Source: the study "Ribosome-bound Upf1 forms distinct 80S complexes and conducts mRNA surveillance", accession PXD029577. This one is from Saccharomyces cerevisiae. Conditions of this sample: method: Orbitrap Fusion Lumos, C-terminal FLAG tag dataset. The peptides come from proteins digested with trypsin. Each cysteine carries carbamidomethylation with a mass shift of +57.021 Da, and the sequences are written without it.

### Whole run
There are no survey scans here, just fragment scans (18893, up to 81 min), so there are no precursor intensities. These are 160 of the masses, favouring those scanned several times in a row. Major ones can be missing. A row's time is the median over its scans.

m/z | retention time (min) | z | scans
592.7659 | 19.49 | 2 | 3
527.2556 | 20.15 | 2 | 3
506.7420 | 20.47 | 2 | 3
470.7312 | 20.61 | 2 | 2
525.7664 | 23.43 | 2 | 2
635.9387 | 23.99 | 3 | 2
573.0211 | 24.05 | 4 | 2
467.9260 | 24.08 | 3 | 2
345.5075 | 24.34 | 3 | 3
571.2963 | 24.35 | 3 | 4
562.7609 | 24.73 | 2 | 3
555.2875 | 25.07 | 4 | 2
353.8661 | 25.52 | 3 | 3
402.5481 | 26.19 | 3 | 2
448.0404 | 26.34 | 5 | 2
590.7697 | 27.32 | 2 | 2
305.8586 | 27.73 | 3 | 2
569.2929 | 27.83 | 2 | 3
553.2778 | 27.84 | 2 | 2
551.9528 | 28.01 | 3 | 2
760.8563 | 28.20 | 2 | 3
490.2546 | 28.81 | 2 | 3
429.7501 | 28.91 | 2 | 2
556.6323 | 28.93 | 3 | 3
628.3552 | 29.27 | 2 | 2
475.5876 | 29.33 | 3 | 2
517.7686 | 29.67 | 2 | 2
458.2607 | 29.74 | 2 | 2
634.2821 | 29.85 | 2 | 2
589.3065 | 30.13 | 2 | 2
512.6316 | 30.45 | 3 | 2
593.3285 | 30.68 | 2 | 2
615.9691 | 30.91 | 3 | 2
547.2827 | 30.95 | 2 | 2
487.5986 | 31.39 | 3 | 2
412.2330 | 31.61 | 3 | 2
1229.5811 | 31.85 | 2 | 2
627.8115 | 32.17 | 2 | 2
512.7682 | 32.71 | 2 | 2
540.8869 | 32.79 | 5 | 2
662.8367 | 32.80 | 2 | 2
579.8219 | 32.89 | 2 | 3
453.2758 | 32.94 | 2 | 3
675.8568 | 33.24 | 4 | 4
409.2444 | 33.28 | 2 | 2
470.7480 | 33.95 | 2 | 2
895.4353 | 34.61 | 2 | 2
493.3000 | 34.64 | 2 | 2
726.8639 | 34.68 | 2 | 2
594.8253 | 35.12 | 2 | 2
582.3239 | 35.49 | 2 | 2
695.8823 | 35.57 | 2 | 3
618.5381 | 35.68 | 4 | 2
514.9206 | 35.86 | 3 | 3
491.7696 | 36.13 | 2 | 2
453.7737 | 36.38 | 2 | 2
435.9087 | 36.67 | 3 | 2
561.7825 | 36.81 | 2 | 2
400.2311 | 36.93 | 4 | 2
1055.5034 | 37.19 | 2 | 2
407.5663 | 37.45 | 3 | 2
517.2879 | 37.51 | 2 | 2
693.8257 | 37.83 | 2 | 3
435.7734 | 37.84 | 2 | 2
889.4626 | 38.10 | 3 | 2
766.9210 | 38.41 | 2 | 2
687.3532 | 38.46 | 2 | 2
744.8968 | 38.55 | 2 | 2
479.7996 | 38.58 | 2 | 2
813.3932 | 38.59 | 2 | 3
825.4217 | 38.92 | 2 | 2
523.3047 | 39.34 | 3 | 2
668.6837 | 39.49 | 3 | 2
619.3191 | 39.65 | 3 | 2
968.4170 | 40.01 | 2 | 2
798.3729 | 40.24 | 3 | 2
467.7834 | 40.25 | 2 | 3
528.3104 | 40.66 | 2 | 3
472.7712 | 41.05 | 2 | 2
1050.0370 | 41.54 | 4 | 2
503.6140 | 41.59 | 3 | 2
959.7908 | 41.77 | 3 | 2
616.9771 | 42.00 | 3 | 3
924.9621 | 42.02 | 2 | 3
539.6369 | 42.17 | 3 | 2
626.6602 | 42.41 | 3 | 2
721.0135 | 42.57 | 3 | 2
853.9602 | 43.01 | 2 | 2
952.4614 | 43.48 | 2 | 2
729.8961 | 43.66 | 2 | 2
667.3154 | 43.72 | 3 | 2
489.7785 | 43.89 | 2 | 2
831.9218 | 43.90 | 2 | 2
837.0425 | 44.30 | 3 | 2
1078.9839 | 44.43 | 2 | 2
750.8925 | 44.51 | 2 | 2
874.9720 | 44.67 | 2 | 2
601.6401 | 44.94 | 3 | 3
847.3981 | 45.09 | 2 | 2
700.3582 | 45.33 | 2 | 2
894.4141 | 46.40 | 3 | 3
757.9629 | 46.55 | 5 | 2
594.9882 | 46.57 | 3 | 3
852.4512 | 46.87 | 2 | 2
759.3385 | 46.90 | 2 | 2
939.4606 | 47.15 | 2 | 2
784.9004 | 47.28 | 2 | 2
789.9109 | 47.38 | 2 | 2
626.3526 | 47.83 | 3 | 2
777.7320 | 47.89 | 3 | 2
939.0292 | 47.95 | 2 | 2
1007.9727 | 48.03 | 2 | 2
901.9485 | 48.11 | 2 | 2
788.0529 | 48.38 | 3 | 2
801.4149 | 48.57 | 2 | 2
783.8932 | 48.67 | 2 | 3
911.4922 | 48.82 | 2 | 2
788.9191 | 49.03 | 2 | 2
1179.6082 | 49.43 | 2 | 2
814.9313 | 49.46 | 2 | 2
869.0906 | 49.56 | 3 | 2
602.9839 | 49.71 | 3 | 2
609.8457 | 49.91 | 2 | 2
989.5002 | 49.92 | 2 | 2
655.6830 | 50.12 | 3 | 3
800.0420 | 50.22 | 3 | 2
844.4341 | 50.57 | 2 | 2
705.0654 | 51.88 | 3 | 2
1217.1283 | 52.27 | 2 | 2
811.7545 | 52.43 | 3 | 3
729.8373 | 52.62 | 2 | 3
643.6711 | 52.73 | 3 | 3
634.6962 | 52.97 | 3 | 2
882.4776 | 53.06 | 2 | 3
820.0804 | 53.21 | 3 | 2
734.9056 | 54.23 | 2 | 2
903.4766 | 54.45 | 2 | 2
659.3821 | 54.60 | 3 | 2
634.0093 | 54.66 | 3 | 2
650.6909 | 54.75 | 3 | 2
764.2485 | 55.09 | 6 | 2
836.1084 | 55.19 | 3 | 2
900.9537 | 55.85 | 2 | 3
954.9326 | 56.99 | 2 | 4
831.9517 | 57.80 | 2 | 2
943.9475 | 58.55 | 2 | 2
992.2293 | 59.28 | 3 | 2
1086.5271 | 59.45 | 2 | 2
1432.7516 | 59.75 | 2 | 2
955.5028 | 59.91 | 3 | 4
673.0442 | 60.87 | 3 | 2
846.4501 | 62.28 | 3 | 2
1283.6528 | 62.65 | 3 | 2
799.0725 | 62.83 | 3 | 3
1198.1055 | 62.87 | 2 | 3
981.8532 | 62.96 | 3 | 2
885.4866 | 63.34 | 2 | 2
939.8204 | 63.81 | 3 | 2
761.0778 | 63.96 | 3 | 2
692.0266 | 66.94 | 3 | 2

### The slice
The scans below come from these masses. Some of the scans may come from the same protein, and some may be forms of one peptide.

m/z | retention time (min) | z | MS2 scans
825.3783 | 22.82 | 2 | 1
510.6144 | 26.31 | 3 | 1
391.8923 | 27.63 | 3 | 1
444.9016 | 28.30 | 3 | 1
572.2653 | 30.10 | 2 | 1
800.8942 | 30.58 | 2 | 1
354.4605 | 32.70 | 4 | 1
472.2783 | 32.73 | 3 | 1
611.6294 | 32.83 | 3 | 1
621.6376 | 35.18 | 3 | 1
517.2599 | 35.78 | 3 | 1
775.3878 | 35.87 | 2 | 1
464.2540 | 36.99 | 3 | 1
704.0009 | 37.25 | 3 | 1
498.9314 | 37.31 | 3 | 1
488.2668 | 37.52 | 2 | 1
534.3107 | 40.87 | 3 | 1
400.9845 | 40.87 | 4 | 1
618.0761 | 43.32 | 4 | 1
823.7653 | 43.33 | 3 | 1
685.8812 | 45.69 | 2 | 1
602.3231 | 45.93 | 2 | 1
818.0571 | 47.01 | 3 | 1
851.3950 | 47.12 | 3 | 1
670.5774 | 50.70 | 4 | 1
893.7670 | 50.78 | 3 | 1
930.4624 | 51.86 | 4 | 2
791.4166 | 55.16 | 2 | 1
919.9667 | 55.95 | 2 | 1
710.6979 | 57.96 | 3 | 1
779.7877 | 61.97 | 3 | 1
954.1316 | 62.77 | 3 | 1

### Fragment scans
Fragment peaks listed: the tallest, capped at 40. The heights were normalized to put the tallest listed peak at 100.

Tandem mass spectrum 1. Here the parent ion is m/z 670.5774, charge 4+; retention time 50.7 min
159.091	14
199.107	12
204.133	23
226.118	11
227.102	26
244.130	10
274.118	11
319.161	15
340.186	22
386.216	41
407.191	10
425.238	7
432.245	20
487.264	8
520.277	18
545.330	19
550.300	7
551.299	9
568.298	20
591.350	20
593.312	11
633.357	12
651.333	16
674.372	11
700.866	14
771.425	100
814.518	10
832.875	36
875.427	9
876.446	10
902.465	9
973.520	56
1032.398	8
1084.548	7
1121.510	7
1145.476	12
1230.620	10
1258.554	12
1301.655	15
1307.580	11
Likeliest peptide: DKYLLEDDEWKNDIMPEILDGK
How sure: 0.99
Fragment assignments:
159.091	14	W immonium
199.107	12	?
204.133	23	y2
226.118	11	b2-H2O
227.102	26	b2-NH3
244.130	10	b2
274.118	11	?
319.161	15	y3
340.186	22	internal PEI
386.216	41	y7++
407.191	10	b3
425.238	7	?
432.245	20	y4
487.264	8	?
520.277	18	b4
545.330	19	y5
550.300	7	?
551.299	9	?
568.298	20	internal PEILD
591.350	20	?
593.312	11	?
633.357	12	b5
651.333	16	?
674.372	11	y6
700.866	14	?
771.425	100	y7
814.518	10	?
832.875	36	b13++
875.427	9	?
876.446	10	?
902.465	9	y8
973.520	56	?
1032.398	8	?
1084.548	7	?
1121.510	7	b9
1145.476	12	?
1230.620	10	?
1258.554	12	?
1301.655	15	?
1307.580	11	b10

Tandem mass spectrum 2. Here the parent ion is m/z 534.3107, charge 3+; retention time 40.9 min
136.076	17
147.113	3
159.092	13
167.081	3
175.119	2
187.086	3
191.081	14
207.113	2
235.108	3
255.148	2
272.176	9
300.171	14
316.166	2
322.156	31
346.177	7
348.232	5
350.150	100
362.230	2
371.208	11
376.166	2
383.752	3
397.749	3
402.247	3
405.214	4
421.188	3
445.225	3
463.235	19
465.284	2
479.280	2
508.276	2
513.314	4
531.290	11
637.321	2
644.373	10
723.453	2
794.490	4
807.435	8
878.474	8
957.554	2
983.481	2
Likeliest peptide: KLRDPLAYLEQVR
How sure: 0.99
Fragment assignments:
136.076	17	Y immonium
147.113	3	?
159.092	13	?
167.081	3	?
175.119	2	y1
187.086	3	?
191.081	14	?
207.113	2	?
235.108	3	?
255.148	2	?
272.176	9	?
300.171	14	?
316.166	2	?
322.156	31	?
346.177	7	?
348.232	5	?
350.150	100	?
362.230	2	b6++
371.208	11	?
376.166	2	?
383.752	3	?
397.749	3	b7++
402.247	3	y3
405.214	4	?
421.188	3	?
445.225	3	?
463.235	19	?
465.284	2	?
479.280	2	b8++
508.276	2	?
513.314	4	b4
531.290	11	y4
637.321	2	?
644.373	10	y5
723.453	2	b6
794.490	4	b7
807.435	8	y6
878.474	8	y7
957.554	2	b8
983.481	2	?

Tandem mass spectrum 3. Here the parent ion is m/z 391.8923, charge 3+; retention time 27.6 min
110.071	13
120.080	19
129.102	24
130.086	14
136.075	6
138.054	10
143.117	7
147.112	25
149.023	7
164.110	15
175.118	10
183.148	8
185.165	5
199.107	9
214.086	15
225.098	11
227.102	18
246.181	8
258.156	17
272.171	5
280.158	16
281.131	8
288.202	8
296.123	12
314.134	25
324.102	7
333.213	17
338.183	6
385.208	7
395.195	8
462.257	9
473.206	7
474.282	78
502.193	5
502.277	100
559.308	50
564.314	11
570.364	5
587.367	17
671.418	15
Likeliest peptide: RTPFIPESVK
How sure: 0.99
Fragment assignments:
110.071	13	?
120.080	19	F immonium
129.102	24	y1-H2O
130.086	14	y1-NH3
136.075	6	?
138.054	10	?
143.117	7	?
147.112	25	y1
149.023	7	?
164.110	15	?
175.118	10	?
183.148	8	?
185.165	5	?
199.107	9	internal TP
214.086	15	?
225.098	11	?
227.102	18	internal PE
246.181	8	y2
258.156	17	b2
272.171	5	?
280.158	16	y5++
281.131	8	?
288.202	8	?
296.123	12	internal PES-H2O
314.134	25	internal PES
324.102	7	?
333.213	17	y3
338.183	6	b3-NH3
385.208	7	?
395.195	8	?
462.257	9	y4
473.206	7	?
474.282	78	a4
502.193	5	?
502.277	100	b4
559.308	50	y5
564.314	11	?
570.364	5	?
587.367	17	?
671.418	15	?

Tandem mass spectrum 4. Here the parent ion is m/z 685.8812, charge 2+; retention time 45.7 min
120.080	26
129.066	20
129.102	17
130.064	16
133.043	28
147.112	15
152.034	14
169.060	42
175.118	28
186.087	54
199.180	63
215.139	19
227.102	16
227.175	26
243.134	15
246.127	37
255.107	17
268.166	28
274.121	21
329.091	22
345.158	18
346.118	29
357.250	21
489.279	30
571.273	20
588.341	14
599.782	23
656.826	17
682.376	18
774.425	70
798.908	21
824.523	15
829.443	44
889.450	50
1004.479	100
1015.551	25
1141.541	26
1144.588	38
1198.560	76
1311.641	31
Likeliest peptide: LLESVFYATSIK
How sure: 0.90
Fragment assignments:
120.080	26	F immonium
129.066	20	?
129.102	17	y1-H2O
130.064	16	?
133.043	28	?
147.112	15	y1
152.034	14	?
169.060	42	?
175.118	28	?
186.087	54	?
199.180	63	a2
215.139	19	?
227.102	16	?
227.175	26	b2
243.134	15	?
246.127	37	?
255.107	17	?
268.166	28	?
274.121	21	?
329.091	22	?
345.158	18	?
346.118	29	?
357.250	21	?
489.279	30	?
571.273	20	?
588.341	14	?
599.782	23	?
656.826	17	?
682.376	18	y6
774.425	70	?
798.908	21	?
824.523	15	?
829.443	44	y7
889.450	50	?
1004.479	100	?
1015.551	25	y9
1141.541	26	?
1144.588	38	y10
1198.560	76	?
1311.641	31	?

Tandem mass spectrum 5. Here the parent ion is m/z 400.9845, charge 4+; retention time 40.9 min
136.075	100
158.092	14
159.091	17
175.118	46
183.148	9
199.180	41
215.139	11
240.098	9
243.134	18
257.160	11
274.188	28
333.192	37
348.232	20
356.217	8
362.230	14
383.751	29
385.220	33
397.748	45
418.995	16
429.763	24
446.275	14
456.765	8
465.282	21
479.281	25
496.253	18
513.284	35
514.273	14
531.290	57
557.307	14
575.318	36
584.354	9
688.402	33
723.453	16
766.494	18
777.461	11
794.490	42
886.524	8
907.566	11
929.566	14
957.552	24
The same neutral mass as scan 2, in a different charge state and at about the same time. Shared peaks include scan 2's b6, b6++, b7, b7++, b8, b8++, y1 and y4.
Likeliest peptide: KLRDPLAYLEQVR
How sure: 0.99
Fragment assignments:
136.075	100	Y immonium
158.092	14	y1-NH3
159.091	17	?
175.118	46	y1
183.148	9	?
199.180	41	?
215.139	11	internal LE-CO
240.098	9	?
243.134	18	internal LE
257.160	11	b4++
274.188	28	y2
333.192	37	?
348.232	20	?
356.217	8	?
362.230	14	b6++
383.751	29	?
385.220	33	y3-NH3
397.748	45	b7++
418.995	16	?
429.763	24	?
446.275	14	?
456.765	8	?
465.282	21	?
479.281	25	b8++
496.253	18	?
513.284	35	y4-H2O
514.273	14	?
531.290	57	y4
557.307	14	?
575.318	36	?
584.354	9	?
688.402	33	?
723.453	16	b6
766.494	18	a7
777.461	11	b7-NH3
794.490	42	b7
886.524	8	?
907.566	11	?
929.566	14	?
957.552	24	b8

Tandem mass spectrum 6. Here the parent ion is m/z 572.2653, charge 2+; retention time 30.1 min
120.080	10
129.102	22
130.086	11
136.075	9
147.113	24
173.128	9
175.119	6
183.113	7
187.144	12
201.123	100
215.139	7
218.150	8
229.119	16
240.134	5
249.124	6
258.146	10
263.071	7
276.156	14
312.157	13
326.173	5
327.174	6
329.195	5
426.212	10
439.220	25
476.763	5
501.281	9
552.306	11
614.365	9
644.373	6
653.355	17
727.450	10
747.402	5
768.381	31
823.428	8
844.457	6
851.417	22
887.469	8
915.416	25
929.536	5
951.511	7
Likeliest peptide: DLM[Oxidation]DTLYEK
How sure: 0.99
Fragment assignments:
120.080	10	?
129.102	22	y1-H2O
130.086	11	y1-NH3
136.075	9	Y immonium
147.113	24	y1
173.128	9	?
175.119	6	?
183.113	7	?
187.144	12	internal TL-CO
201.123	100	a2
215.139	7	internal TL
218.150	8	?
229.119	16	b2
240.134	5	?
249.124	6	?
258.146	10	y2-H2O
263.071	7	internal M[Oxidation]D
276.156	14	y2
312.157	13	b3-CH4SO
326.173	5	?
327.174	6	?
329.195	5	?
426.212	10	?
439.220	25	y3
476.763	5	?
501.281	9	?
552.306	11	y4
614.365	9	?
644.373	6	?
653.355	17	y5
727.450	10	?
747.402	5	?
768.381	31	y6
823.428	8	?
844.457	6	?
851.417	22	y7-CH4SO
887.469	8	?
915.416	25	y7
929.536	5	?
951.511	7	?

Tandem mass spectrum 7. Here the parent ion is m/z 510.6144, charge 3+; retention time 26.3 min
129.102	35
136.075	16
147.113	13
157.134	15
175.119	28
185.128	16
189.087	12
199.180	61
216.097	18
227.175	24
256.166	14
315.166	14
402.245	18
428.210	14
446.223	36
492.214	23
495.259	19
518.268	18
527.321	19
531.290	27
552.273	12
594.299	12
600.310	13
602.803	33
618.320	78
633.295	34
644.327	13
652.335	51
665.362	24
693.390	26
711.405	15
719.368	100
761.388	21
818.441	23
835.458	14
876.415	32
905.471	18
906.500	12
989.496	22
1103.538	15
Likeliest peptide: LLVTNLDKDQTNR
How sure: 0.99
Fragment assignments:
129.102	35	?
136.075	16	?
147.113	13	?
157.134	15	?
175.119	28	y1
185.128	16	?
189.087	12	?
199.180	61	a2
216.097	18	?
227.175	24	b2
256.166	14	?
315.166	14	internal VTN
402.245	18	?
428.210	14	?
446.223	36	?
492.214	23	?
495.259	19	y8++
518.268	18	y4
527.321	19	?
531.290	27	?
552.273	12	y9++
594.299	12	?
600.310	13	?
602.803	33	y10++
618.320	78	?
633.295	34	y5
644.327	13	?
652.335	51	y11++
665.362	24	?
693.390	26	?
711.405	15	?
719.368	100	?
761.388	21	y6
818.441	23	?
835.458	14	?
876.415	32	y7
905.471	18	?
906.500	12	?
989.496	22	y8
1103.538	15	y9

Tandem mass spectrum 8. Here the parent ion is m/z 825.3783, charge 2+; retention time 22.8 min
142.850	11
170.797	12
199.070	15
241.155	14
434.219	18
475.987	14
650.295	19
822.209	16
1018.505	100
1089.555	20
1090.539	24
Likeliest peptide: DTQSEAPSAITDSAEK
How sure: 0.90
Fragment assignments:
142.850	11	?
170.797	12	?
199.070	15	b2-H2O
241.155	14	?
434.219	18	y4
475.987	14	?
650.295	19	y6
822.209	16	?
1018.505	100	y10
1089.555	20	y11
1090.539	24	?

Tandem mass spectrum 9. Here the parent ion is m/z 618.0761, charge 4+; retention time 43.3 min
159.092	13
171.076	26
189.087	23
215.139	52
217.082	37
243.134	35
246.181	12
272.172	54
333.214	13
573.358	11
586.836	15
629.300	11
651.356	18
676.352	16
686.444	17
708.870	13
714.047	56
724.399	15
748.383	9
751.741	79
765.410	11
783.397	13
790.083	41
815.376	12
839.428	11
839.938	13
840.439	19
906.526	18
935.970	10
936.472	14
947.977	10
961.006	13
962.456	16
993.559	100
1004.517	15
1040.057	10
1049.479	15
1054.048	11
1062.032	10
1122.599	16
Likeliest peptide: TDIIRPEDLDEERAQLLESVK
How sure: 0.99
Fragment assignments:
159.092	13	?
171.076	26	?
189.087	23	a2
215.139	52	?
217.082	37	b2
243.134	35	?
246.181	12	y2
272.172	54	?
333.214	13	y3
573.358	11	?
586.836	15	y10++
629.300	11	?
651.356	18	y11++
676.352	16	y17+++
686.444	17	?
708.870	13	y12++
714.047	56	y18+++
724.399	15	?
748.383	9	?
751.741	79	y19+++
765.410	11	y13++
783.397	13	?
790.083	41	y20+++
815.376	12	?
839.428	11	?
839.938	13	?
840.439	19	?
906.526	18	?
935.970	10	y16++
936.472	14	y16++ isotope
947.977	10	b16++
961.006	13	?
962.456	16	?
993.559	100	?
1004.517	15	b17++
1040.057	10	?
1049.479	15	?
1054.048	11	?
1062.032	10	?
1122.599	16	?
Apparently also in the isolation window: LESGYLDLVVK/2 at m/z 618.35, with b2 243.134, y5 573.358, y6 686.444, y8 906.526, y9 993.559, y10 1122.599

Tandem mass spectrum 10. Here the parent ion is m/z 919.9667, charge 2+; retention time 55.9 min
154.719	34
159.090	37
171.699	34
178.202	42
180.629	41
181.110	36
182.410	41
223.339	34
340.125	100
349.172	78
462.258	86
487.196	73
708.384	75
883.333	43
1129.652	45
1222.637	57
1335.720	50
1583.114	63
Likeliest peptide: QNNFINDATLFVLSDK
How sure: 0.90
Fragment assignments:
154.719	34	?
159.090	37	?
171.699	34	?
178.202	42	?
180.629	41	?
181.110	36	?
182.410	41	?
223.339	34	?
340.125	100	b3-NH3
349.172	78	y3
462.258	86	y4
487.196	73	b4-NH3
708.384	75	?
883.333	43	?
1129.652	45	?
1222.637	57	y11
1335.720	50	y12
1583.114	63	?

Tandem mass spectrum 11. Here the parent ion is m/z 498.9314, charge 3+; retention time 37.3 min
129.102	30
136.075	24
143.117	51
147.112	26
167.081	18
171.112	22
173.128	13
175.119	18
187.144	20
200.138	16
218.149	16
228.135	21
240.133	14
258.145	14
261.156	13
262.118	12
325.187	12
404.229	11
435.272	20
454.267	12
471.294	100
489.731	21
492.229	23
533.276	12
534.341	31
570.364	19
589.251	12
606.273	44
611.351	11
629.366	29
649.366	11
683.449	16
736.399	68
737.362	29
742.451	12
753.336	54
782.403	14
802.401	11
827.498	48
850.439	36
Likeliest peptide: KVNLSSLFNSEEK
How sure: 0.90
Fragment assignments:
129.102	30	y1-H2O
136.075	24	?
143.117	51	?
147.112	26	y1
167.081	18	?
171.112	22	?
173.128	13	?
175.119	18	?
187.144	20	?
200.138	16	?
218.149	16	?
228.135	21	?
240.133	14	?
258.145	14	y2-H2O
261.156	13	?
262.118	12	?
325.187	12	b3-NH3
404.229	11	?
435.272	20	?
454.267	12	?
471.294	100	?
489.731	21	?
492.229	23	y4
533.276	12	?
534.341	31	?
570.364	19	?
589.251	12	y5-NH3
606.273	44	y5
611.351	11	b6-H2O
629.366	29	b6
649.366	11	?
683.449	16	?
736.399	68	?
737.362	29	?
742.451	12	b7
753.336	54	y6
782.403	14	?
802.401	11	?
827.498	48	?
850.439	36	?

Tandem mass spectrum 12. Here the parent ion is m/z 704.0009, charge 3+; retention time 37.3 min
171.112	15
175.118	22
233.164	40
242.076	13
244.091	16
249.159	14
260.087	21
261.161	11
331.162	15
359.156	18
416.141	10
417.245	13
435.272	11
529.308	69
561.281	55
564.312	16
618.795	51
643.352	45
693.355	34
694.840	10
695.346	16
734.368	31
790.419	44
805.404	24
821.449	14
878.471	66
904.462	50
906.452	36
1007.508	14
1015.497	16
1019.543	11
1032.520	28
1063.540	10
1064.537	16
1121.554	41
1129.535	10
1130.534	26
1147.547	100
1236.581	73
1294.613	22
Likeliest peptide: GSDVVFGDQDALTASTENGVK
How sure: 0.90
Fragment assignments:
171.112	15	?
175.118	22	?
233.164	40	?
242.076	13	b3-H2O
244.091	16	?
249.159	14	?
260.087	21	b3
261.161	11	?
331.162	15	a4
359.156	18	b4
416.141	10	?
417.245	13	y4
435.272	11	?
529.308	69	?
561.281	55	?
564.312	16	?
618.795	51	?
643.352	45	?
693.355	34	?
694.840	10	?
695.346	16	?
734.368	31	y7
790.419	44	?
805.404	24	y8
821.449	14	?
878.471	66	?
904.462	50	?
906.452	36	y9
1007.508	14	?
1015.497	16	?
1019.543	11	y10
1032.520	28	?
1063.540	10	?
1064.537	16	?
1121.554	41	?
1129.535	10	?
1130.534	26	?
1147.547	100	?
1236.581	73	?
1294.613	22	?

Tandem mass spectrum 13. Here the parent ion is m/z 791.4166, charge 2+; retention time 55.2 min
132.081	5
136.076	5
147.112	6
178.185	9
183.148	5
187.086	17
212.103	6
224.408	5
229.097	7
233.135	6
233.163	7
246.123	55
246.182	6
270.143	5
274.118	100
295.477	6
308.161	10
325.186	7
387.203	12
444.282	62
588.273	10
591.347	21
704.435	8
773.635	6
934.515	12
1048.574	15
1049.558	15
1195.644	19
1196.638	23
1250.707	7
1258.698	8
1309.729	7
Likeliest peptide: SWIFNTEIFPTVK
How sure: 0.99
Fragment assignments:
132.081	5	?
136.076	5	?
147.112	6	y1
178.185	9	?
183.148	5	?
187.086	17	?
212.103	6	?
224.408	5	?
229.097	7	?
233.135	6	?
233.163	7	?
246.123	55	a2
246.182	6	y2
270.143	5	?
274.118	100	b2
295.477	6	?
308.161	10	?
325.186	7	?
387.203	12	b3
444.282	62	y4
588.273	10	?
591.347	21	y5
704.435	8	y6
773.635	6	?
934.515	12	y8
1048.574	15	y9
1049.558	15	?
1195.644	19	y10
1196.638	23	y10 isotope
1250.707	7	?
1258.698	8	?
1309.729	7	?

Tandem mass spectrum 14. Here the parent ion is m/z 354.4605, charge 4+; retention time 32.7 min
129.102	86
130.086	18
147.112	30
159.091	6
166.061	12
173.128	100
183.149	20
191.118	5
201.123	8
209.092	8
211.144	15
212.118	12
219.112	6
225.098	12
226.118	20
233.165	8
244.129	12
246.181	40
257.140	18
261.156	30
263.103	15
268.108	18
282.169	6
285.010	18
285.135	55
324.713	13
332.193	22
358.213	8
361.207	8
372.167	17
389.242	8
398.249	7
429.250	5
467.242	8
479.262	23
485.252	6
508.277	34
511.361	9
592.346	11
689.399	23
Likeliest peptide: LFHSIKPLFANK
How sure: 0.99
Fragment assignments:
129.102	86	y1-H2O
130.086	18	y1-NH3
147.112	30	y1
159.091	6	?
166.061	12	?
173.128	100	?
183.149	20	?
191.118	5	?
201.123	8	?
209.092	8	?
211.144	15	?
212.118	12	?
219.112	6	?
225.098	12	?
226.118	20	?
233.165	8	a2
244.129	12	y2-NH3
246.181	40	?
257.140	18	?
261.156	30	?
263.103	15	?
268.108	18	?
282.169	6	?
285.010	18	?
285.135	55	?
324.713	13	?
332.193	22	y3
358.213	8	internal PLF
361.207	8	?
372.167	17	internal FHS
389.242	8	?
398.249	7	?
429.250	5	internal PLFA
467.242	8	b4-H2O
479.262	23	y4
485.252	6	b4
508.277	34	?
511.361	9	?
592.346	11	y5
689.399	23	y6

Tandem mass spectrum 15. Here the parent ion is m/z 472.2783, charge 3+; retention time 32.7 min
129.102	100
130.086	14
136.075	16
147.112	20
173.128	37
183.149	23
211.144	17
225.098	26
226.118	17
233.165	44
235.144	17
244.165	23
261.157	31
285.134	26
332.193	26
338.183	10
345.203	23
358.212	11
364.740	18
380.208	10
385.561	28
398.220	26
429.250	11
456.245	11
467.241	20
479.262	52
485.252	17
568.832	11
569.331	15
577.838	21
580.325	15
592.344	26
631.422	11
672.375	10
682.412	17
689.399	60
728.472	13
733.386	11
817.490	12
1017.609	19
Same neutral mass as scan 14, at another charge and at about the same time. Recurring here: that scan's b4, y1, y3, y4, y5 and y6.
Likeliest peptide: LFHSIKPLFANK
How sure: 0.99
Fragment assignments:
129.102	100	y1-H2O
130.086	14	y1-NH3
136.075	16	?
147.112	20	y1
173.128	37	?
183.149	23	internal PL-CO
211.144	17	internal PL
225.098	26	internal HS
226.118	17	?
233.165	44	a2
235.144	17	?
244.165	23	?
261.157	31	b2
285.134	26	internal FH
332.193	26	y3
338.183	10	internal HSI
345.203	23	y6++
358.212	11	internal PLF
364.740	18	?
380.208	10	b3-H2O
385.561	28	y10+++
398.220	26	b3
429.250	11	internal PLFA
456.245	11	?
467.241	20	b4-H2O
479.262	52	y4
485.252	17	b4
568.832	11	b10-H2O++
569.331	15	b10-NH3++
577.838	21	b10++
580.325	15	b5-H2O
592.344	26	y5
631.422	11	?
672.375	10	y6-NH3
682.412	17	?
689.399	60	y6
728.472	13	?
733.386	11	?
817.490	12	y7
1017.609	19	y9

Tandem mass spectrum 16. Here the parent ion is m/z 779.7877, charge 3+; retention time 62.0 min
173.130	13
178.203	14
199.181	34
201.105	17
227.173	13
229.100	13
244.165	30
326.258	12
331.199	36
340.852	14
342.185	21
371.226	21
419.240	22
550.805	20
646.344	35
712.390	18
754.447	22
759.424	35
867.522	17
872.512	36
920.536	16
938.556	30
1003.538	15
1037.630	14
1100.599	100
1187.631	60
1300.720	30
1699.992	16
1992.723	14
Likeliest peptide: IISGLGVGGIAVLSPMLISEVSPK
How sure: 0.99
Fragment assignments:
173.130	13	?
178.203	14	?
199.181	34	a2
201.105	17	internal PM-CO
227.173	13	b2
229.100	13	internal PM
244.165	30	y2
326.258	12	?
331.199	36	y3
340.852	14	?
342.185	21	internal PML
371.226	21	b4
419.240	22	?
550.805	20	y10++
646.344	35	y6
712.390	18	?
754.447	22	b9
759.424	35	y7
867.522	17	b10
872.512	36	y8
920.536	16	?
938.556	30	b11
1003.538	15	y9
1037.630	14	b12
1100.599	100	y10
1187.631	60	y11
1300.720	30	y12
1699.992	16	?
1992.723	14	?

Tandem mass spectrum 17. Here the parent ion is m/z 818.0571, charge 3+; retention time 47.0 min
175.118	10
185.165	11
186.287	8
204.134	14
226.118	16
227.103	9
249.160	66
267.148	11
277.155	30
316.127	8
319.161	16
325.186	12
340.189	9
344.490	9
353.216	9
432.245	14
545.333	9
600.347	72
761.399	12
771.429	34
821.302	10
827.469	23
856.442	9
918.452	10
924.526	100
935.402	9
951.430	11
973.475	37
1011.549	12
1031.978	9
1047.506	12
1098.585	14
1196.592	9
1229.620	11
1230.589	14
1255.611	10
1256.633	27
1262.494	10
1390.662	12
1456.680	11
Against scan 1, the neutral mass is about 227.13 Da lighter. Recurring here: that scan's y2, y3, y4, y5 and y7.
Likeliest peptide: YLLEDDEWKNDIM[Oxidation]PEILDGK
How sure: 0.90
Fragment assignments:
175.118	10	?
185.165	11	?
186.287	8	?
204.134	14	y2
226.118	16	?
227.103	9	?
249.160	66	a2
267.148	11	?
277.155	30	b2
316.127	8	?
319.161	16	y3
325.186	12	?
340.189	9	internal PEI
344.490	9	?
353.216	9	?
432.245	14	y4
545.333	9	y5
600.347	72	?
761.399	12	?
771.429	34	y7
821.302	10	?
827.469	23	?
856.442	9	?
918.452	10	y8
924.526	100	?
935.402	9	?
951.430	11	?
973.475	37	?
1011.549	12	?
1031.978	9	y17++
1047.506	12	?
1098.585	14	?
1196.592	9	?
1229.620	11	?
1230.589	14	?
1255.611	10	?
1256.633	27	?
1262.494	10	?
1390.662	12	?
1456.680	11	?

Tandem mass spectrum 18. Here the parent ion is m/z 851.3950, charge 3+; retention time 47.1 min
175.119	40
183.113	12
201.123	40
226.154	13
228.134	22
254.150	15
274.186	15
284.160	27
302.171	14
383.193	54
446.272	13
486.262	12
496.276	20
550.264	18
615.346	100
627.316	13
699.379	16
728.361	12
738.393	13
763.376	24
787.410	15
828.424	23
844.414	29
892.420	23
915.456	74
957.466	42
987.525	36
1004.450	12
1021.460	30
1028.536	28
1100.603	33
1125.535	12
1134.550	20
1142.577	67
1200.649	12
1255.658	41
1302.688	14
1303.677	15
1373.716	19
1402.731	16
Likeliest peptide: EVPGVEIMTSSCQLEENVM[Oxidation]EVR
How sure: 0.90
Fragment assignments:
175.119	40	y1
183.113	12	?
201.123	40	a2
226.154	13	?
228.134	22	?
254.150	15	internal VPG
274.186	15	y2
284.160	27	?
302.171	14	?
383.193	54	b4
446.272	13	?
486.262	12	?
496.276	20	internal PGVEI
550.264	18	y4
615.346	100	?
627.316	13	internal PGVEIM
699.379	16	y6-CH4SO
728.361	12	?
738.393	13	?
763.376	24	y6
787.410	15	?
828.424	23	y7-CH4SO
844.414	29	?
892.420	23	y7
915.456	74	?
957.466	42	y8-CH4SO
987.525	36	?
1004.450	12	?
1021.460	30	y8
1028.536	28	?
1100.603	33	?
1125.535	12	?
1134.550	20	y9
1142.577	67	?
1200.649	12	?
1255.658	41	?
1302.688	14	?
1303.677	15	?
1373.716	19	?
1402.731	16	?

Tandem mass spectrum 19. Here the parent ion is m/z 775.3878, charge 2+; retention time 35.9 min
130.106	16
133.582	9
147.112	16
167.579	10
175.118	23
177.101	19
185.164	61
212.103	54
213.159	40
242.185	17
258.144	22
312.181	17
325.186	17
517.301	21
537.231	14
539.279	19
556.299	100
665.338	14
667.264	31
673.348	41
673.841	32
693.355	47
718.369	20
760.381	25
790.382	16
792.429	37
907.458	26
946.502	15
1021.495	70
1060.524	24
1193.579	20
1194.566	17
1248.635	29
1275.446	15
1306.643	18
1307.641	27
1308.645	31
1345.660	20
Likeliest peptide: GFPNINDVHPFHR
How sure: 0.99
Fragment assignments:
130.106	16	?
133.582	9	?
147.112	16	?
167.579	10	?
175.118	23	y1
177.101	19	a2
185.164	61	?
212.103	54	internal PN
213.159	40	?
242.185	17	?
258.144	22	?
312.181	17	y2
325.186	17	internal PNI
517.301	21	?
537.231	14	?
539.279	19	y4-NH3
556.299	100	y4
665.338	14	?
667.264	31	?
673.348	41	y11++
673.841	32	?
693.355	47	y5
718.369	20	?
760.381	25	?
790.382	16	?
792.429	37	y6
907.458	26	y7
946.502	15	?
1021.495	70	y8
1060.524	24	?
1193.579	20	?
1194.566	17	?
1248.635	29	y10
1275.446	15	?
1306.643	18	?
1307.641	27	?
1308.645	31	?
1345.660	20	y11

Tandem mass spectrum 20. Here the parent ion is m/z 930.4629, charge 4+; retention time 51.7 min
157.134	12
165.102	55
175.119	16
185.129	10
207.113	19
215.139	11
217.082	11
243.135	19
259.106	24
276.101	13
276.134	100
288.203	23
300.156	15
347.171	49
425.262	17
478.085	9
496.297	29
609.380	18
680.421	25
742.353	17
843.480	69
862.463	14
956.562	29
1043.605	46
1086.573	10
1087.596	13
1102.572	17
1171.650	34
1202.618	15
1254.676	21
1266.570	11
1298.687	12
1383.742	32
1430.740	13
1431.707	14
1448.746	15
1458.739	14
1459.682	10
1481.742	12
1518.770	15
Likeliest peptide: FQAIDTPGILDRPTEEM[Oxidation]NNIEM[Oxidation]QSIYAIAHLR
How sure: 0.85
Could also be: anything else (prob. 0.15)
Fragment assignments:
157.134	12	internal AI-CO
165.102	55	?
175.119	16	y1
185.129	10	internal AI
207.113	19	?
215.139	11	internal IE-CO
217.082	11	internal DT
243.135	19	internal IE
259.106	24	b2-NH3
276.101	13	internal M[Oxidation]Q
276.134	100	b2
288.203	23	y2
300.156	15	internal AID
347.171	49	b3
425.262	17	y3
478.085	9	?
496.297	29	y4
609.380	18	y5
680.421	25	y6
742.353	17	?
843.480	69	y7
862.463	14	?
956.562	29	y8
1043.605	46	y9
1086.573	10	?
1087.596	13	?
1102.572	17	?
1171.650	34	y10
1202.618	15	?
1254.676	21	?
1266.570	11	?
1298.687	12	?
1383.742	32	y12-CH4SO
1430.740	13	?
1431.707	14	?
1448.746	15	?
1458.739	14	?
1459.682	10	?
1481.742	12	?
1518.770	15	?

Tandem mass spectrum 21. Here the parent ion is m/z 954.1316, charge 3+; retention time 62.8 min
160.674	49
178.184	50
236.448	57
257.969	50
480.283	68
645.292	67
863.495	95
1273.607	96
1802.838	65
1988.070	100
Likeliest peptide: LSEEPNNISFASNAISCYLQAAGLYK
How sure: 0.60
Could also be: anything else (prob. 0.40)
Fragment assignments:
160.674	49	?
178.184	50	?
236.448	57	?
257.969	50	?
480.283	68	y4
645.292	67	?
863.495	95	y8
1273.607	96	y11
1802.838	65	?
1988.070	100	?

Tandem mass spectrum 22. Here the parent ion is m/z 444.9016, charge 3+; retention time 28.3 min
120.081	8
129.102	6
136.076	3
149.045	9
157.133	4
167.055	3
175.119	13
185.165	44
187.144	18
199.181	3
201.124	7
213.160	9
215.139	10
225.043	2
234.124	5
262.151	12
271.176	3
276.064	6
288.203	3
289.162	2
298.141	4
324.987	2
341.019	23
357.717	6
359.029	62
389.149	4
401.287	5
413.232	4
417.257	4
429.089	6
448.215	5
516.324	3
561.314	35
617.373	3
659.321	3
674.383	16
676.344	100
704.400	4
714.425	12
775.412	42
Likeliest peptide: NFDLEPTVNKR
How sure: 0.90
Fragment assignments:
120.081	8	F immonium
129.102	6	?
136.076	3	?
149.045	9	?
157.133	4	?
167.055	3	?
175.119	13	y1
185.165	44	?
187.144	18	?
199.181	3	?
201.124	7	?
213.160	9	?
215.139	10	?
225.043	2	?
234.124	5	a2
262.151	12	?
271.176	3	?
276.064	6	?
288.203	3	?
289.162	2	?
298.141	4	?
324.987	2	?
341.019	23	?
357.717	6	y6++
359.029	62	?
389.149	4	?
401.287	5	?
413.232	4	y7-H2O++
417.257	4	y3
429.089	6	?
448.215	5	?
516.324	3	y4
561.314	35	?
617.373	3	y5
659.321	3	?
674.383	16	?
676.344	100	?
704.400	4	?
714.425	12	y6
775.412	42	?
Apparently also in the isolation window: IVDCIIR/2 at m/z 444.75, with b2 213.160, y2 288.203, y3 401.287, y4 561.314, y5 676.344, y6 775.412

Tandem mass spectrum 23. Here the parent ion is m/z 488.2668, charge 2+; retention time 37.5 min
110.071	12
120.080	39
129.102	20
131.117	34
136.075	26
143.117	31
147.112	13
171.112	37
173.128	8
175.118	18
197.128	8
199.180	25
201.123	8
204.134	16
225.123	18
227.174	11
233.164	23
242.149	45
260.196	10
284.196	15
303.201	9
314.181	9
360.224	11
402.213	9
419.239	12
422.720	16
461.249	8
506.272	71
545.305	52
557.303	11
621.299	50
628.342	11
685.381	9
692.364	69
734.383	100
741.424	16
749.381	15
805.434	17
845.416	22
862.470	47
Likeliest peptide: LQLDSPFR
How sure: 0.99
Fragment assignments:
110.071	12	?
120.080	39	F immonium
129.102	20	?
131.117	34	?
136.075	26	?
143.117	31	?
147.112	13	?
171.112	37	?
173.128	8	?
175.118	18	y1
197.128	8	?
199.180	25	?
201.123	8	?
204.134	16	?
225.123	18	b2-NH3
227.174	11	?
233.164	23	?
242.149	45	b2
260.196	10	?
284.196	15	?
303.201	9	?
314.181	9	?
360.224	11	?
402.213	9	y3-NH3
419.239	12	y3
422.720	16	y7-H2O++
461.249	8	?
506.272	71	y4
545.305	52	?
557.303	11	?
621.299	50	y5
628.342	11	?
685.381	9	?
692.364	69	?
734.383	100	y6
741.424	16	?
749.381	15	?
805.434	17	?
845.416	22	y7-NH3
862.470	47	?

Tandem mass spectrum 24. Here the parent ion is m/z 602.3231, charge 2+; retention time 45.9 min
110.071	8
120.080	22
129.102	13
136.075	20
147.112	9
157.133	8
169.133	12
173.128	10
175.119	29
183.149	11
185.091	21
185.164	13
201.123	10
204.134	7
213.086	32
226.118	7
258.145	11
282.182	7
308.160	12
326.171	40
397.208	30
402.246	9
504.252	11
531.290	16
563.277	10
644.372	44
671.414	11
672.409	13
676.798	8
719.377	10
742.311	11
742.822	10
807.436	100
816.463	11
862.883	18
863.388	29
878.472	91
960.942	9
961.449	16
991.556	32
Relative to scan 5, this peptide measures about 397.28 Da lighter. Recurring here: that scan's y1 and y4. Moved by the same mass: scan 5's b6 to 326.171 (b3 here), b7 to 397.208 (b4 here).
Likeliest peptide: DPLAYLEQVR
How sure: 0.99
Fragment assignments:
110.071	8	?
120.080	22	?
129.102	13	?
136.075	20	Y immonium
147.112	9	?
157.133	8	?
169.133	12	?
173.128	10	?
175.119	29	y1
183.149	11	?
185.091	21	a2
185.164	13	?
201.123	10	?
204.134	7	?
213.086	32	b2
226.118	7	?
258.145	11	?
282.182	7	internal PLA
308.160	12	b3-H2O
326.171	40	b3
397.208	30	b4
402.246	9	y3
504.252	11	?
531.290	16	y4
563.277	10	?
644.372	44	y5
671.414	11	?
672.409	13	?
676.798	8	?
719.377	10	?
742.311	11	?
742.822	10	?
807.436	100	y6
816.463	11	?
862.883	18	?
863.388	29	?
878.472	91	y7
960.942	9	?
961.449	16	?
991.556	32	y8

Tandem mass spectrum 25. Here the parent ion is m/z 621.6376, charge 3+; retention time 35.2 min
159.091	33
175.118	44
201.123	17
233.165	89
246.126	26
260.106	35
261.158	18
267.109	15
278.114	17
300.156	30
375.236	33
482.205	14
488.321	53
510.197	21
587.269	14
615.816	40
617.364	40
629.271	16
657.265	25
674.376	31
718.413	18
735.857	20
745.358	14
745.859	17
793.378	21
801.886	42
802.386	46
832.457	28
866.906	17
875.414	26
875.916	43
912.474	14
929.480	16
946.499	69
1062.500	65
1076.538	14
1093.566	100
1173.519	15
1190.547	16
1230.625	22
Likeliest peptide: LFDQEHFNNTEITVR
How sure: 0.99
Fragment assignments:
159.091	33	?
175.118	44	y1
201.123	17	internal TV
233.165	89	a2
246.126	26	?
260.106	35	?
261.158	18	b2
267.109	15	internal EH
278.114	17	?
300.156	30	?
375.236	33	y3
482.205	14	?
488.321	53	y4
510.197	21	internal DQEH
587.269	14	?
615.816	40	y10++
617.364	40	y5
629.271	16	?
657.265	25	?
674.376	31	?
718.413	18	y6
735.857	20	y12-NH3++
745.358	14	?
745.859	17	?
793.378	21	?
801.886	42	y13++
802.386	46	y13++ isotope
832.457	28	y7
866.906	17	y14-NH3++
875.414	26	y14++
875.916	43	y14++ isotope
912.474	14	?
929.480	16	y8-NH3
946.499	69	y8
1062.500	65	?
1076.538	14	y9-NH3
1093.566	100	y9
1173.519	15	?
1190.547	16	?
1230.625	22	y10

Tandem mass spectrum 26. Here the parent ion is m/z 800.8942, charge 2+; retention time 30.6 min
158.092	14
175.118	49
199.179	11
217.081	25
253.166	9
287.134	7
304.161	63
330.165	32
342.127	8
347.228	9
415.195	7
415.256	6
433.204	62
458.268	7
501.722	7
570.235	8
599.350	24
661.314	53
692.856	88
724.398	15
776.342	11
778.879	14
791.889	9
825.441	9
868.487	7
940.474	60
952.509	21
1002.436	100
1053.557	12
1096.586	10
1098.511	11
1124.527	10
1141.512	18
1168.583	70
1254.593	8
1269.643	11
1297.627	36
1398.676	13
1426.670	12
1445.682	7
Likeliest peptide: TDIIRPEDLDEER
How sure: 0.99
Fragment assignments:
158.092	14	y1-NH3
175.118	49	y1
199.179	11	?
217.081	25	b2
253.166	9	?
287.134	7	y2-NH3
304.161	63	y2
330.165	32	b3
342.127	8	internal PED
347.228	9	?
415.195	7	y3-H2O
415.256	6	?
433.204	62	y3
458.268	7	?
501.722	7	y8++
570.235	8	?
599.350	24	b5
661.314	53	y5
692.856	88	y11++
724.398	15	?
776.342	11	y6
778.879	14	?
791.889	9	p-H2O++
825.441	9	b7
868.487	7	?
940.474	60	b8
952.509	21	?
1002.436	100	y8
1053.557	12	b9
1096.586	10	?
1098.511	11	?
1124.527	10	?
1141.512	18	y9-NH3
1168.583	70	b10
1254.593	8	y10-NH3
1269.643	11	?
1297.627	36	b11
1398.676	13	a12
1426.670	12	b12
1445.682	7	?

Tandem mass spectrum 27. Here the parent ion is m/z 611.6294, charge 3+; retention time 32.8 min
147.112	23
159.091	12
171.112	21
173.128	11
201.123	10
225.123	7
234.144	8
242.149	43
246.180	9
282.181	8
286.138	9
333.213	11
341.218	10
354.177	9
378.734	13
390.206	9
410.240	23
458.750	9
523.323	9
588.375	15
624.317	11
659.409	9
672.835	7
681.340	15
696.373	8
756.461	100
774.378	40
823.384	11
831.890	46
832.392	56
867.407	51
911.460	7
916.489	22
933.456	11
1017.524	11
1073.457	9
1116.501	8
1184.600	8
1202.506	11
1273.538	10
Likeliest peptide: VADWNSDRDALEQSVK
How sure: 0.99
Fragment assignments:
147.112	23	y1
159.091	12	W immonium
171.112	21	b2
173.128	11	?
201.123	10	?
225.123	7	?
234.144	8	?
242.149	43	?
246.180	9	y2
282.181	8	?
286.138	9	b3
333.213	11	y3
341.218	10	?
354.177	9	?
378.734	13	?
390.206	9	?
410.240	23	?
458.750	9	?
523.323	9	?
588.375	15	?
624.317	11	y11++
659.409	9	?
672.835	7	y12-NH3++
681.340	15	y12++
696.373	8	?
756.461	100	?
774.378	40	y13++
823.384	11	y14-NH3++
831.890	46	y14++
832.392	56	y14++ isotope
867.407	51	y15++
911.460	7	?
916.489	22	?
933.456	11	?
1017.524	11	?
1073.457	9	?
1116.501	8	?
1184.600	8	?
1202.506	11	?
1273.538	10	?

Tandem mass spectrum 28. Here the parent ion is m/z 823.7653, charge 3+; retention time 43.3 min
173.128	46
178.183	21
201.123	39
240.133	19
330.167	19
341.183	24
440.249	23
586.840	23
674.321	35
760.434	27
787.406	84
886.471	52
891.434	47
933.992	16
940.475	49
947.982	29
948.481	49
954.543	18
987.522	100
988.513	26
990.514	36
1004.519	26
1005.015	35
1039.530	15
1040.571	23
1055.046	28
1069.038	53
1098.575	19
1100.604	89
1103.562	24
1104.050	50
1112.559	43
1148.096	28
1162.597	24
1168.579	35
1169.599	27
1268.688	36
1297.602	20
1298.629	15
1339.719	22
Same neutral mass as scan 9, at another charge and at about the same time. Recurring here: that scan's b16++, b17++ and y10++.
Likeliest peptide: TDIIRPEDLDEERAQLLESVK
How sure: 0.90
Fragment assignments:
173.128	46	?
178.183	21	?
201.123	39	?
240.133	19	?
330.167	19	b3
341.183	24	?
440.249	23	?
586.840	23	y10++
674.321	35	?
760.434	27	?
787.406	84	?
886.471	52	?
891.434	47	b15++
933.992	16	?
940.475	49	b8
947.982	29	b16++
948.481	49	b16++ isotope
954.543	18	?
987.522	100	?
988.513	26	?
990.514	36	?
1004.519	26	b17++
1005.015	35	y17-H2O++
1039.530	15	?
1040.571	23	?
1055.046	28	?
1069.038	53	b18++
1098.575	19	?
1100.604	89	?
1103.562	24	b19-H2O++
1104.050	50	b19-NH3++
1112.559	43	b19++
1148.096	28	?
1162.597	24	?
1168.579	35	b10
1169.599	27	?
1268.688	36	?
1297.602	20	b11
1298.629	15	?
1339.719	22	?

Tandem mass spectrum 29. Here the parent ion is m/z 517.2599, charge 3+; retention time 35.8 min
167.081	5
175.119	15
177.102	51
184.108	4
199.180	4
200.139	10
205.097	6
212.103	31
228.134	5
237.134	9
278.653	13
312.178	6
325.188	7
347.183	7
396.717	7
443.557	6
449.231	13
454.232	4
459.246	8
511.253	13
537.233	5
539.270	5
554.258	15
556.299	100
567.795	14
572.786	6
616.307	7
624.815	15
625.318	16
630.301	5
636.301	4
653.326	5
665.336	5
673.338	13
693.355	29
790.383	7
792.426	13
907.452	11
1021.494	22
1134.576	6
Same neutral mass as scan 19, at another charge and at about the same time. Recurring here: that scan's y1, y2, y4, y5, y6, y7, y8 and y11++.
Likeliest peptide: GFPNINDVHPFHR
How sure: 0.99
Fragment assignments:
167.081	5	?
175.119	15	y1
177.102	51	a2
184.108	4	internal PN-CO
199.180	4	?
200.139	10	internal NI-CO
205.097	6	b2
212.103	31	internal PN
228.134	5	internal NI
237.134	9	internal VH
278.653	13	y4++
312.178	6	y2
325.188	7	internal PNI
347.183	7	y5++
396.717	7	y6++
443.557	6	?
449.231	13	y11+++
454.232	4	y7++
459.246	8	y3
511.253	13	y8++
537.233	5	?
539.270	5	y4-NH3
554.258	15	internal PNIND
556.299	100	y4
567.795	14	y9++
572.786	6	?
616.307	7	y10-NH3++
624.815	15	y10++
625.318	16	y10++ isotope
630.301	5	?
636.301	4	?
653.326	5	internal PNINDV
665.336	5	?
673.338	13	y11++
693.355	29	y5
790.383	7	?
792.426	13	y6
907.452	11	y7
1021.494	22	y8
1134.576	6	y9

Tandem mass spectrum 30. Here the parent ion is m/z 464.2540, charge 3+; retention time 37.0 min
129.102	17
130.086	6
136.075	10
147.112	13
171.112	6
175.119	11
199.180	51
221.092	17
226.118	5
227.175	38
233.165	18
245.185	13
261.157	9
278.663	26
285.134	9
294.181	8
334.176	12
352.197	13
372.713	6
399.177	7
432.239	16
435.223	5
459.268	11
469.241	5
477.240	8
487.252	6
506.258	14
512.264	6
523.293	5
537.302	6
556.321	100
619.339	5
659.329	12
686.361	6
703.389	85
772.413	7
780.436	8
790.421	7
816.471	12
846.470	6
Likeliest peptide: FIFHNIIASSNK
How sure: 0.90
Fragment assignments:
129.102	17	y1-H2O
130.086	6	y1-NH3
136.075	10	?
147.112	13	y1
171.112	6	?
175.119	11	?
199.180	51	?
221.092	17	?
226.118	5	?
227.175	38	?
233.165	18	a2
245.185	13	?
261.157	9	b2
278.663	26	?
285.134	9	?
294.181	8	?
334.176	12	?
352.197	13	?
372.713	6	?
399.177	7	?
432.239	16	?
435.223	5	y4
459.268	11	?
469.241	5	?
477.240	8	?
487.252	6	?
506.258	14	y5
512.264	6	?
523.293	5	?
537.302	6	?
556.321	100	?
619.339	5	y6
659.329	12	b5
686.361	6	?
703.389	85	?
772.413	7	b6
780.436	8	?
790.421	7	?
816.471	12	?
846.470	6	y8

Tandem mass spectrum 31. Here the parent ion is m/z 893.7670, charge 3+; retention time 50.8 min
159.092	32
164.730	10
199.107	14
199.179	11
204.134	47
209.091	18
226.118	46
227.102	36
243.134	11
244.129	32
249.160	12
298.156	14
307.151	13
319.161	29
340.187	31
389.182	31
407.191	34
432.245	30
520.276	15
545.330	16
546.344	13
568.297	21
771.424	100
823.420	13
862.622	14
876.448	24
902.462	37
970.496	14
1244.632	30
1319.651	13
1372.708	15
Same neutral mass as scan 1, in a different charge state and at about the same time. Shared peaks include scan 1's b3, b4, y2, y3, y4, y5, y7 and y8.
Likeliest peptide: DKYLLEDDEWKNDIMPEILDGK
How sure: 0.99
Fragment assignments:
159.092	32	W immonium
164.730	10	?
199.107	14	?
199.179	11	?
204.134	47	y2
209.091	18	?
226.118	46	b2-H2O
227.102	36	b2-NH3
243.134	11	internal LE
244.129	32	b2
249.160	12	?
298.156	14	?
307.151	13	?
319.161	29	y3
340.187	31	internal PEI
389.182	31	b3-H2O
407.191	34	b3
432.245	30	y4
520.276	15	b4
545.330	16	y5
546.344	13	?
568.297	21	internal PEILD
771.424	100	y7
823.420	13	?
862.622	14	?
876.448	24	?
902.462	37	y8
970.496	14	?
1244.632	30	?
1319.651	13	?
1372.708	15	y12

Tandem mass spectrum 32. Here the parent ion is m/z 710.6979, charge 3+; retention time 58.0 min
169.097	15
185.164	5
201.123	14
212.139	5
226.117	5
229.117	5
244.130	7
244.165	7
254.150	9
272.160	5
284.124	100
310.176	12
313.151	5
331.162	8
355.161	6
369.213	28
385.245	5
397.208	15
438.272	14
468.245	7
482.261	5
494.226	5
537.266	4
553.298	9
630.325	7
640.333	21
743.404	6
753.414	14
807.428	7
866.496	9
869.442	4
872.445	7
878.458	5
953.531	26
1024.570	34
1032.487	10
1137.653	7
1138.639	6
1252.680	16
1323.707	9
Likeliest peptide: VLENTLTDIVCELSNANPK
How sure: 0.90
Fragment assignments:
169.097	15	?
185.164	5	a2
201.123	14	?
212.139	5	?
226.117	5	?
229.117	5	?
244.130	7	?
244.165	7	y2
254.150	9	?
272.160	5	?
284.124	100	?
310.176	12	?
313.151	5	?
331.162	8	?
355.161	6	?
369.213	28	?
385.245	5	?
397.208	15	?
438.272	14	?
468.245	7	?
482.261	5	?
494.226	5	?
537.266	4	?
553.298	9	?
630.325	7	y6
640.333	21	?
743.404	6	y7
753.414	14	b7-H2O
807.428	7	?
866.496	9	?
869.442	4	?
872.445	7	y8
878.458	5	?
953.531	26	?
1024.570	34	?
1032.487	10	y9
1137.653	7	?
1138.639	6	?
1252.680	16	?
1323.707	9	?

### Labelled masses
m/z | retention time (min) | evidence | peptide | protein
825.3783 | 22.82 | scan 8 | DTQSEAPSAITDSAEK | TRA1
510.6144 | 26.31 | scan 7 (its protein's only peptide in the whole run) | LLVTNLDKDQTNR | TAF11 (rests on one peptide)
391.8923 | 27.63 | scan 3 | RTPFIPESVK | NOG1
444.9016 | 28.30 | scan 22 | NFDLEPTVNKR | TRA1
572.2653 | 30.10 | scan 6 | DLM[Oxidation]DTLYEK | NOG1
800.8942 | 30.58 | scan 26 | TDIIRPEDLDEER | NOG1
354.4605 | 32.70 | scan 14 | LFHSIKPLFANK | NOG1
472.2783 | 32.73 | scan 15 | LFHSIKPLFANK | NOG1
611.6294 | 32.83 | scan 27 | VADWNSDRDALEQSVK | TRA1
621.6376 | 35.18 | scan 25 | LFDQEHFNNTEITVR | TRA1
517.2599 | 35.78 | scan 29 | GFPNINDVHPFHR | NOG1
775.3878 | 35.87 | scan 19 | GFPNINDVHPFHR | NOG1
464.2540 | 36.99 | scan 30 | FIFHNIIASSNK | TRA1
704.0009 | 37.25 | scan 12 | GSDVVFGDQDALTASTENGVK | NOG1
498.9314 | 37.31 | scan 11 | KVNLSSLFNSEEK | JIP5
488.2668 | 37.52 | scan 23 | LQLDSPFR | TRA1
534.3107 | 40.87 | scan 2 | KLRDPLAYLEQVR | NOG1
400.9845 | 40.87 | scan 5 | KLRDPLAYLEQVR | NOG1
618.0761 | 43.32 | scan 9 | TDIIRPEDLDEERAQLLESVK | NOG1
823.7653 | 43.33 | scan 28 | TDIIRPEDLDEERAQLLESVK | NOG1
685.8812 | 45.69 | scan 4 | LLESVFYATSIK | TRA1
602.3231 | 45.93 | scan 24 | DPLAYLEQVR | NOG1
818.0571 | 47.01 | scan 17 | YLLEDDEWKNDIM[Oxidation]PEILDGK | NOG1
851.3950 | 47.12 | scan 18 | EVPGVEIMTSSCQLEENVM[Oxidation]EVR | NOG1
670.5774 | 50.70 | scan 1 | DKYLLEDDEWKNDIMPEILDGK | NOG1
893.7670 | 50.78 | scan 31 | DKYLLEDDEWKNDIMPEILDGK | NOG1
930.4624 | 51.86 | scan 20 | FQAIDTPGILDRPTEEM[Oxidation]NNIEM[Oxidation]QSIYAIAHLR | NOG1
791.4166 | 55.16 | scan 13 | SWIFNTEIFPTVK | TRA1
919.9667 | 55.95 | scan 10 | QNNFINDATLFVLSDK | TRA1
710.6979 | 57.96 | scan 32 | VLENTLTDIVCELSNANPK | TRA1
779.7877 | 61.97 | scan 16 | IISGLGVGGIAVLSPMLISEVSPK | HXT7 (or a close relative)
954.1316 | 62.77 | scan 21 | LSEEPNNISFASNAISCYLQAAGLYK (uncertain) | TRA1, if the peptide is right

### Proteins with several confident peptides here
- Scans 1, 2, 3, 5, 6, 9, 12, 14, 15, 17, 18, 19, 20, 24, 26, 28, 29 and 31: 13 peptides of Nucleolar GTP-binding protein 1 (NOG1, Q02892). These scans cover residues 67-88, 142-154, 216-247, 270-281, 290-332, 374-383, 418-439 and 562-582 of its 647 residues.
- Scans 4, 8, 10, 13, 22, 23, 25, 27, 30 and 32: 10 peptides of SAGA complex/NuA4 acetyltransferase complex subunit TRA1 (TRA1, P38811). These scans cover residues 1060-1070, 1082-1093, 1247-1262, 1284-1302, 1586-1593, 1765-1776, 1779-1794, 2358-2370, 2401-2415 and 2766-2781 of its 3744 residues. Scan 21 may belong here too.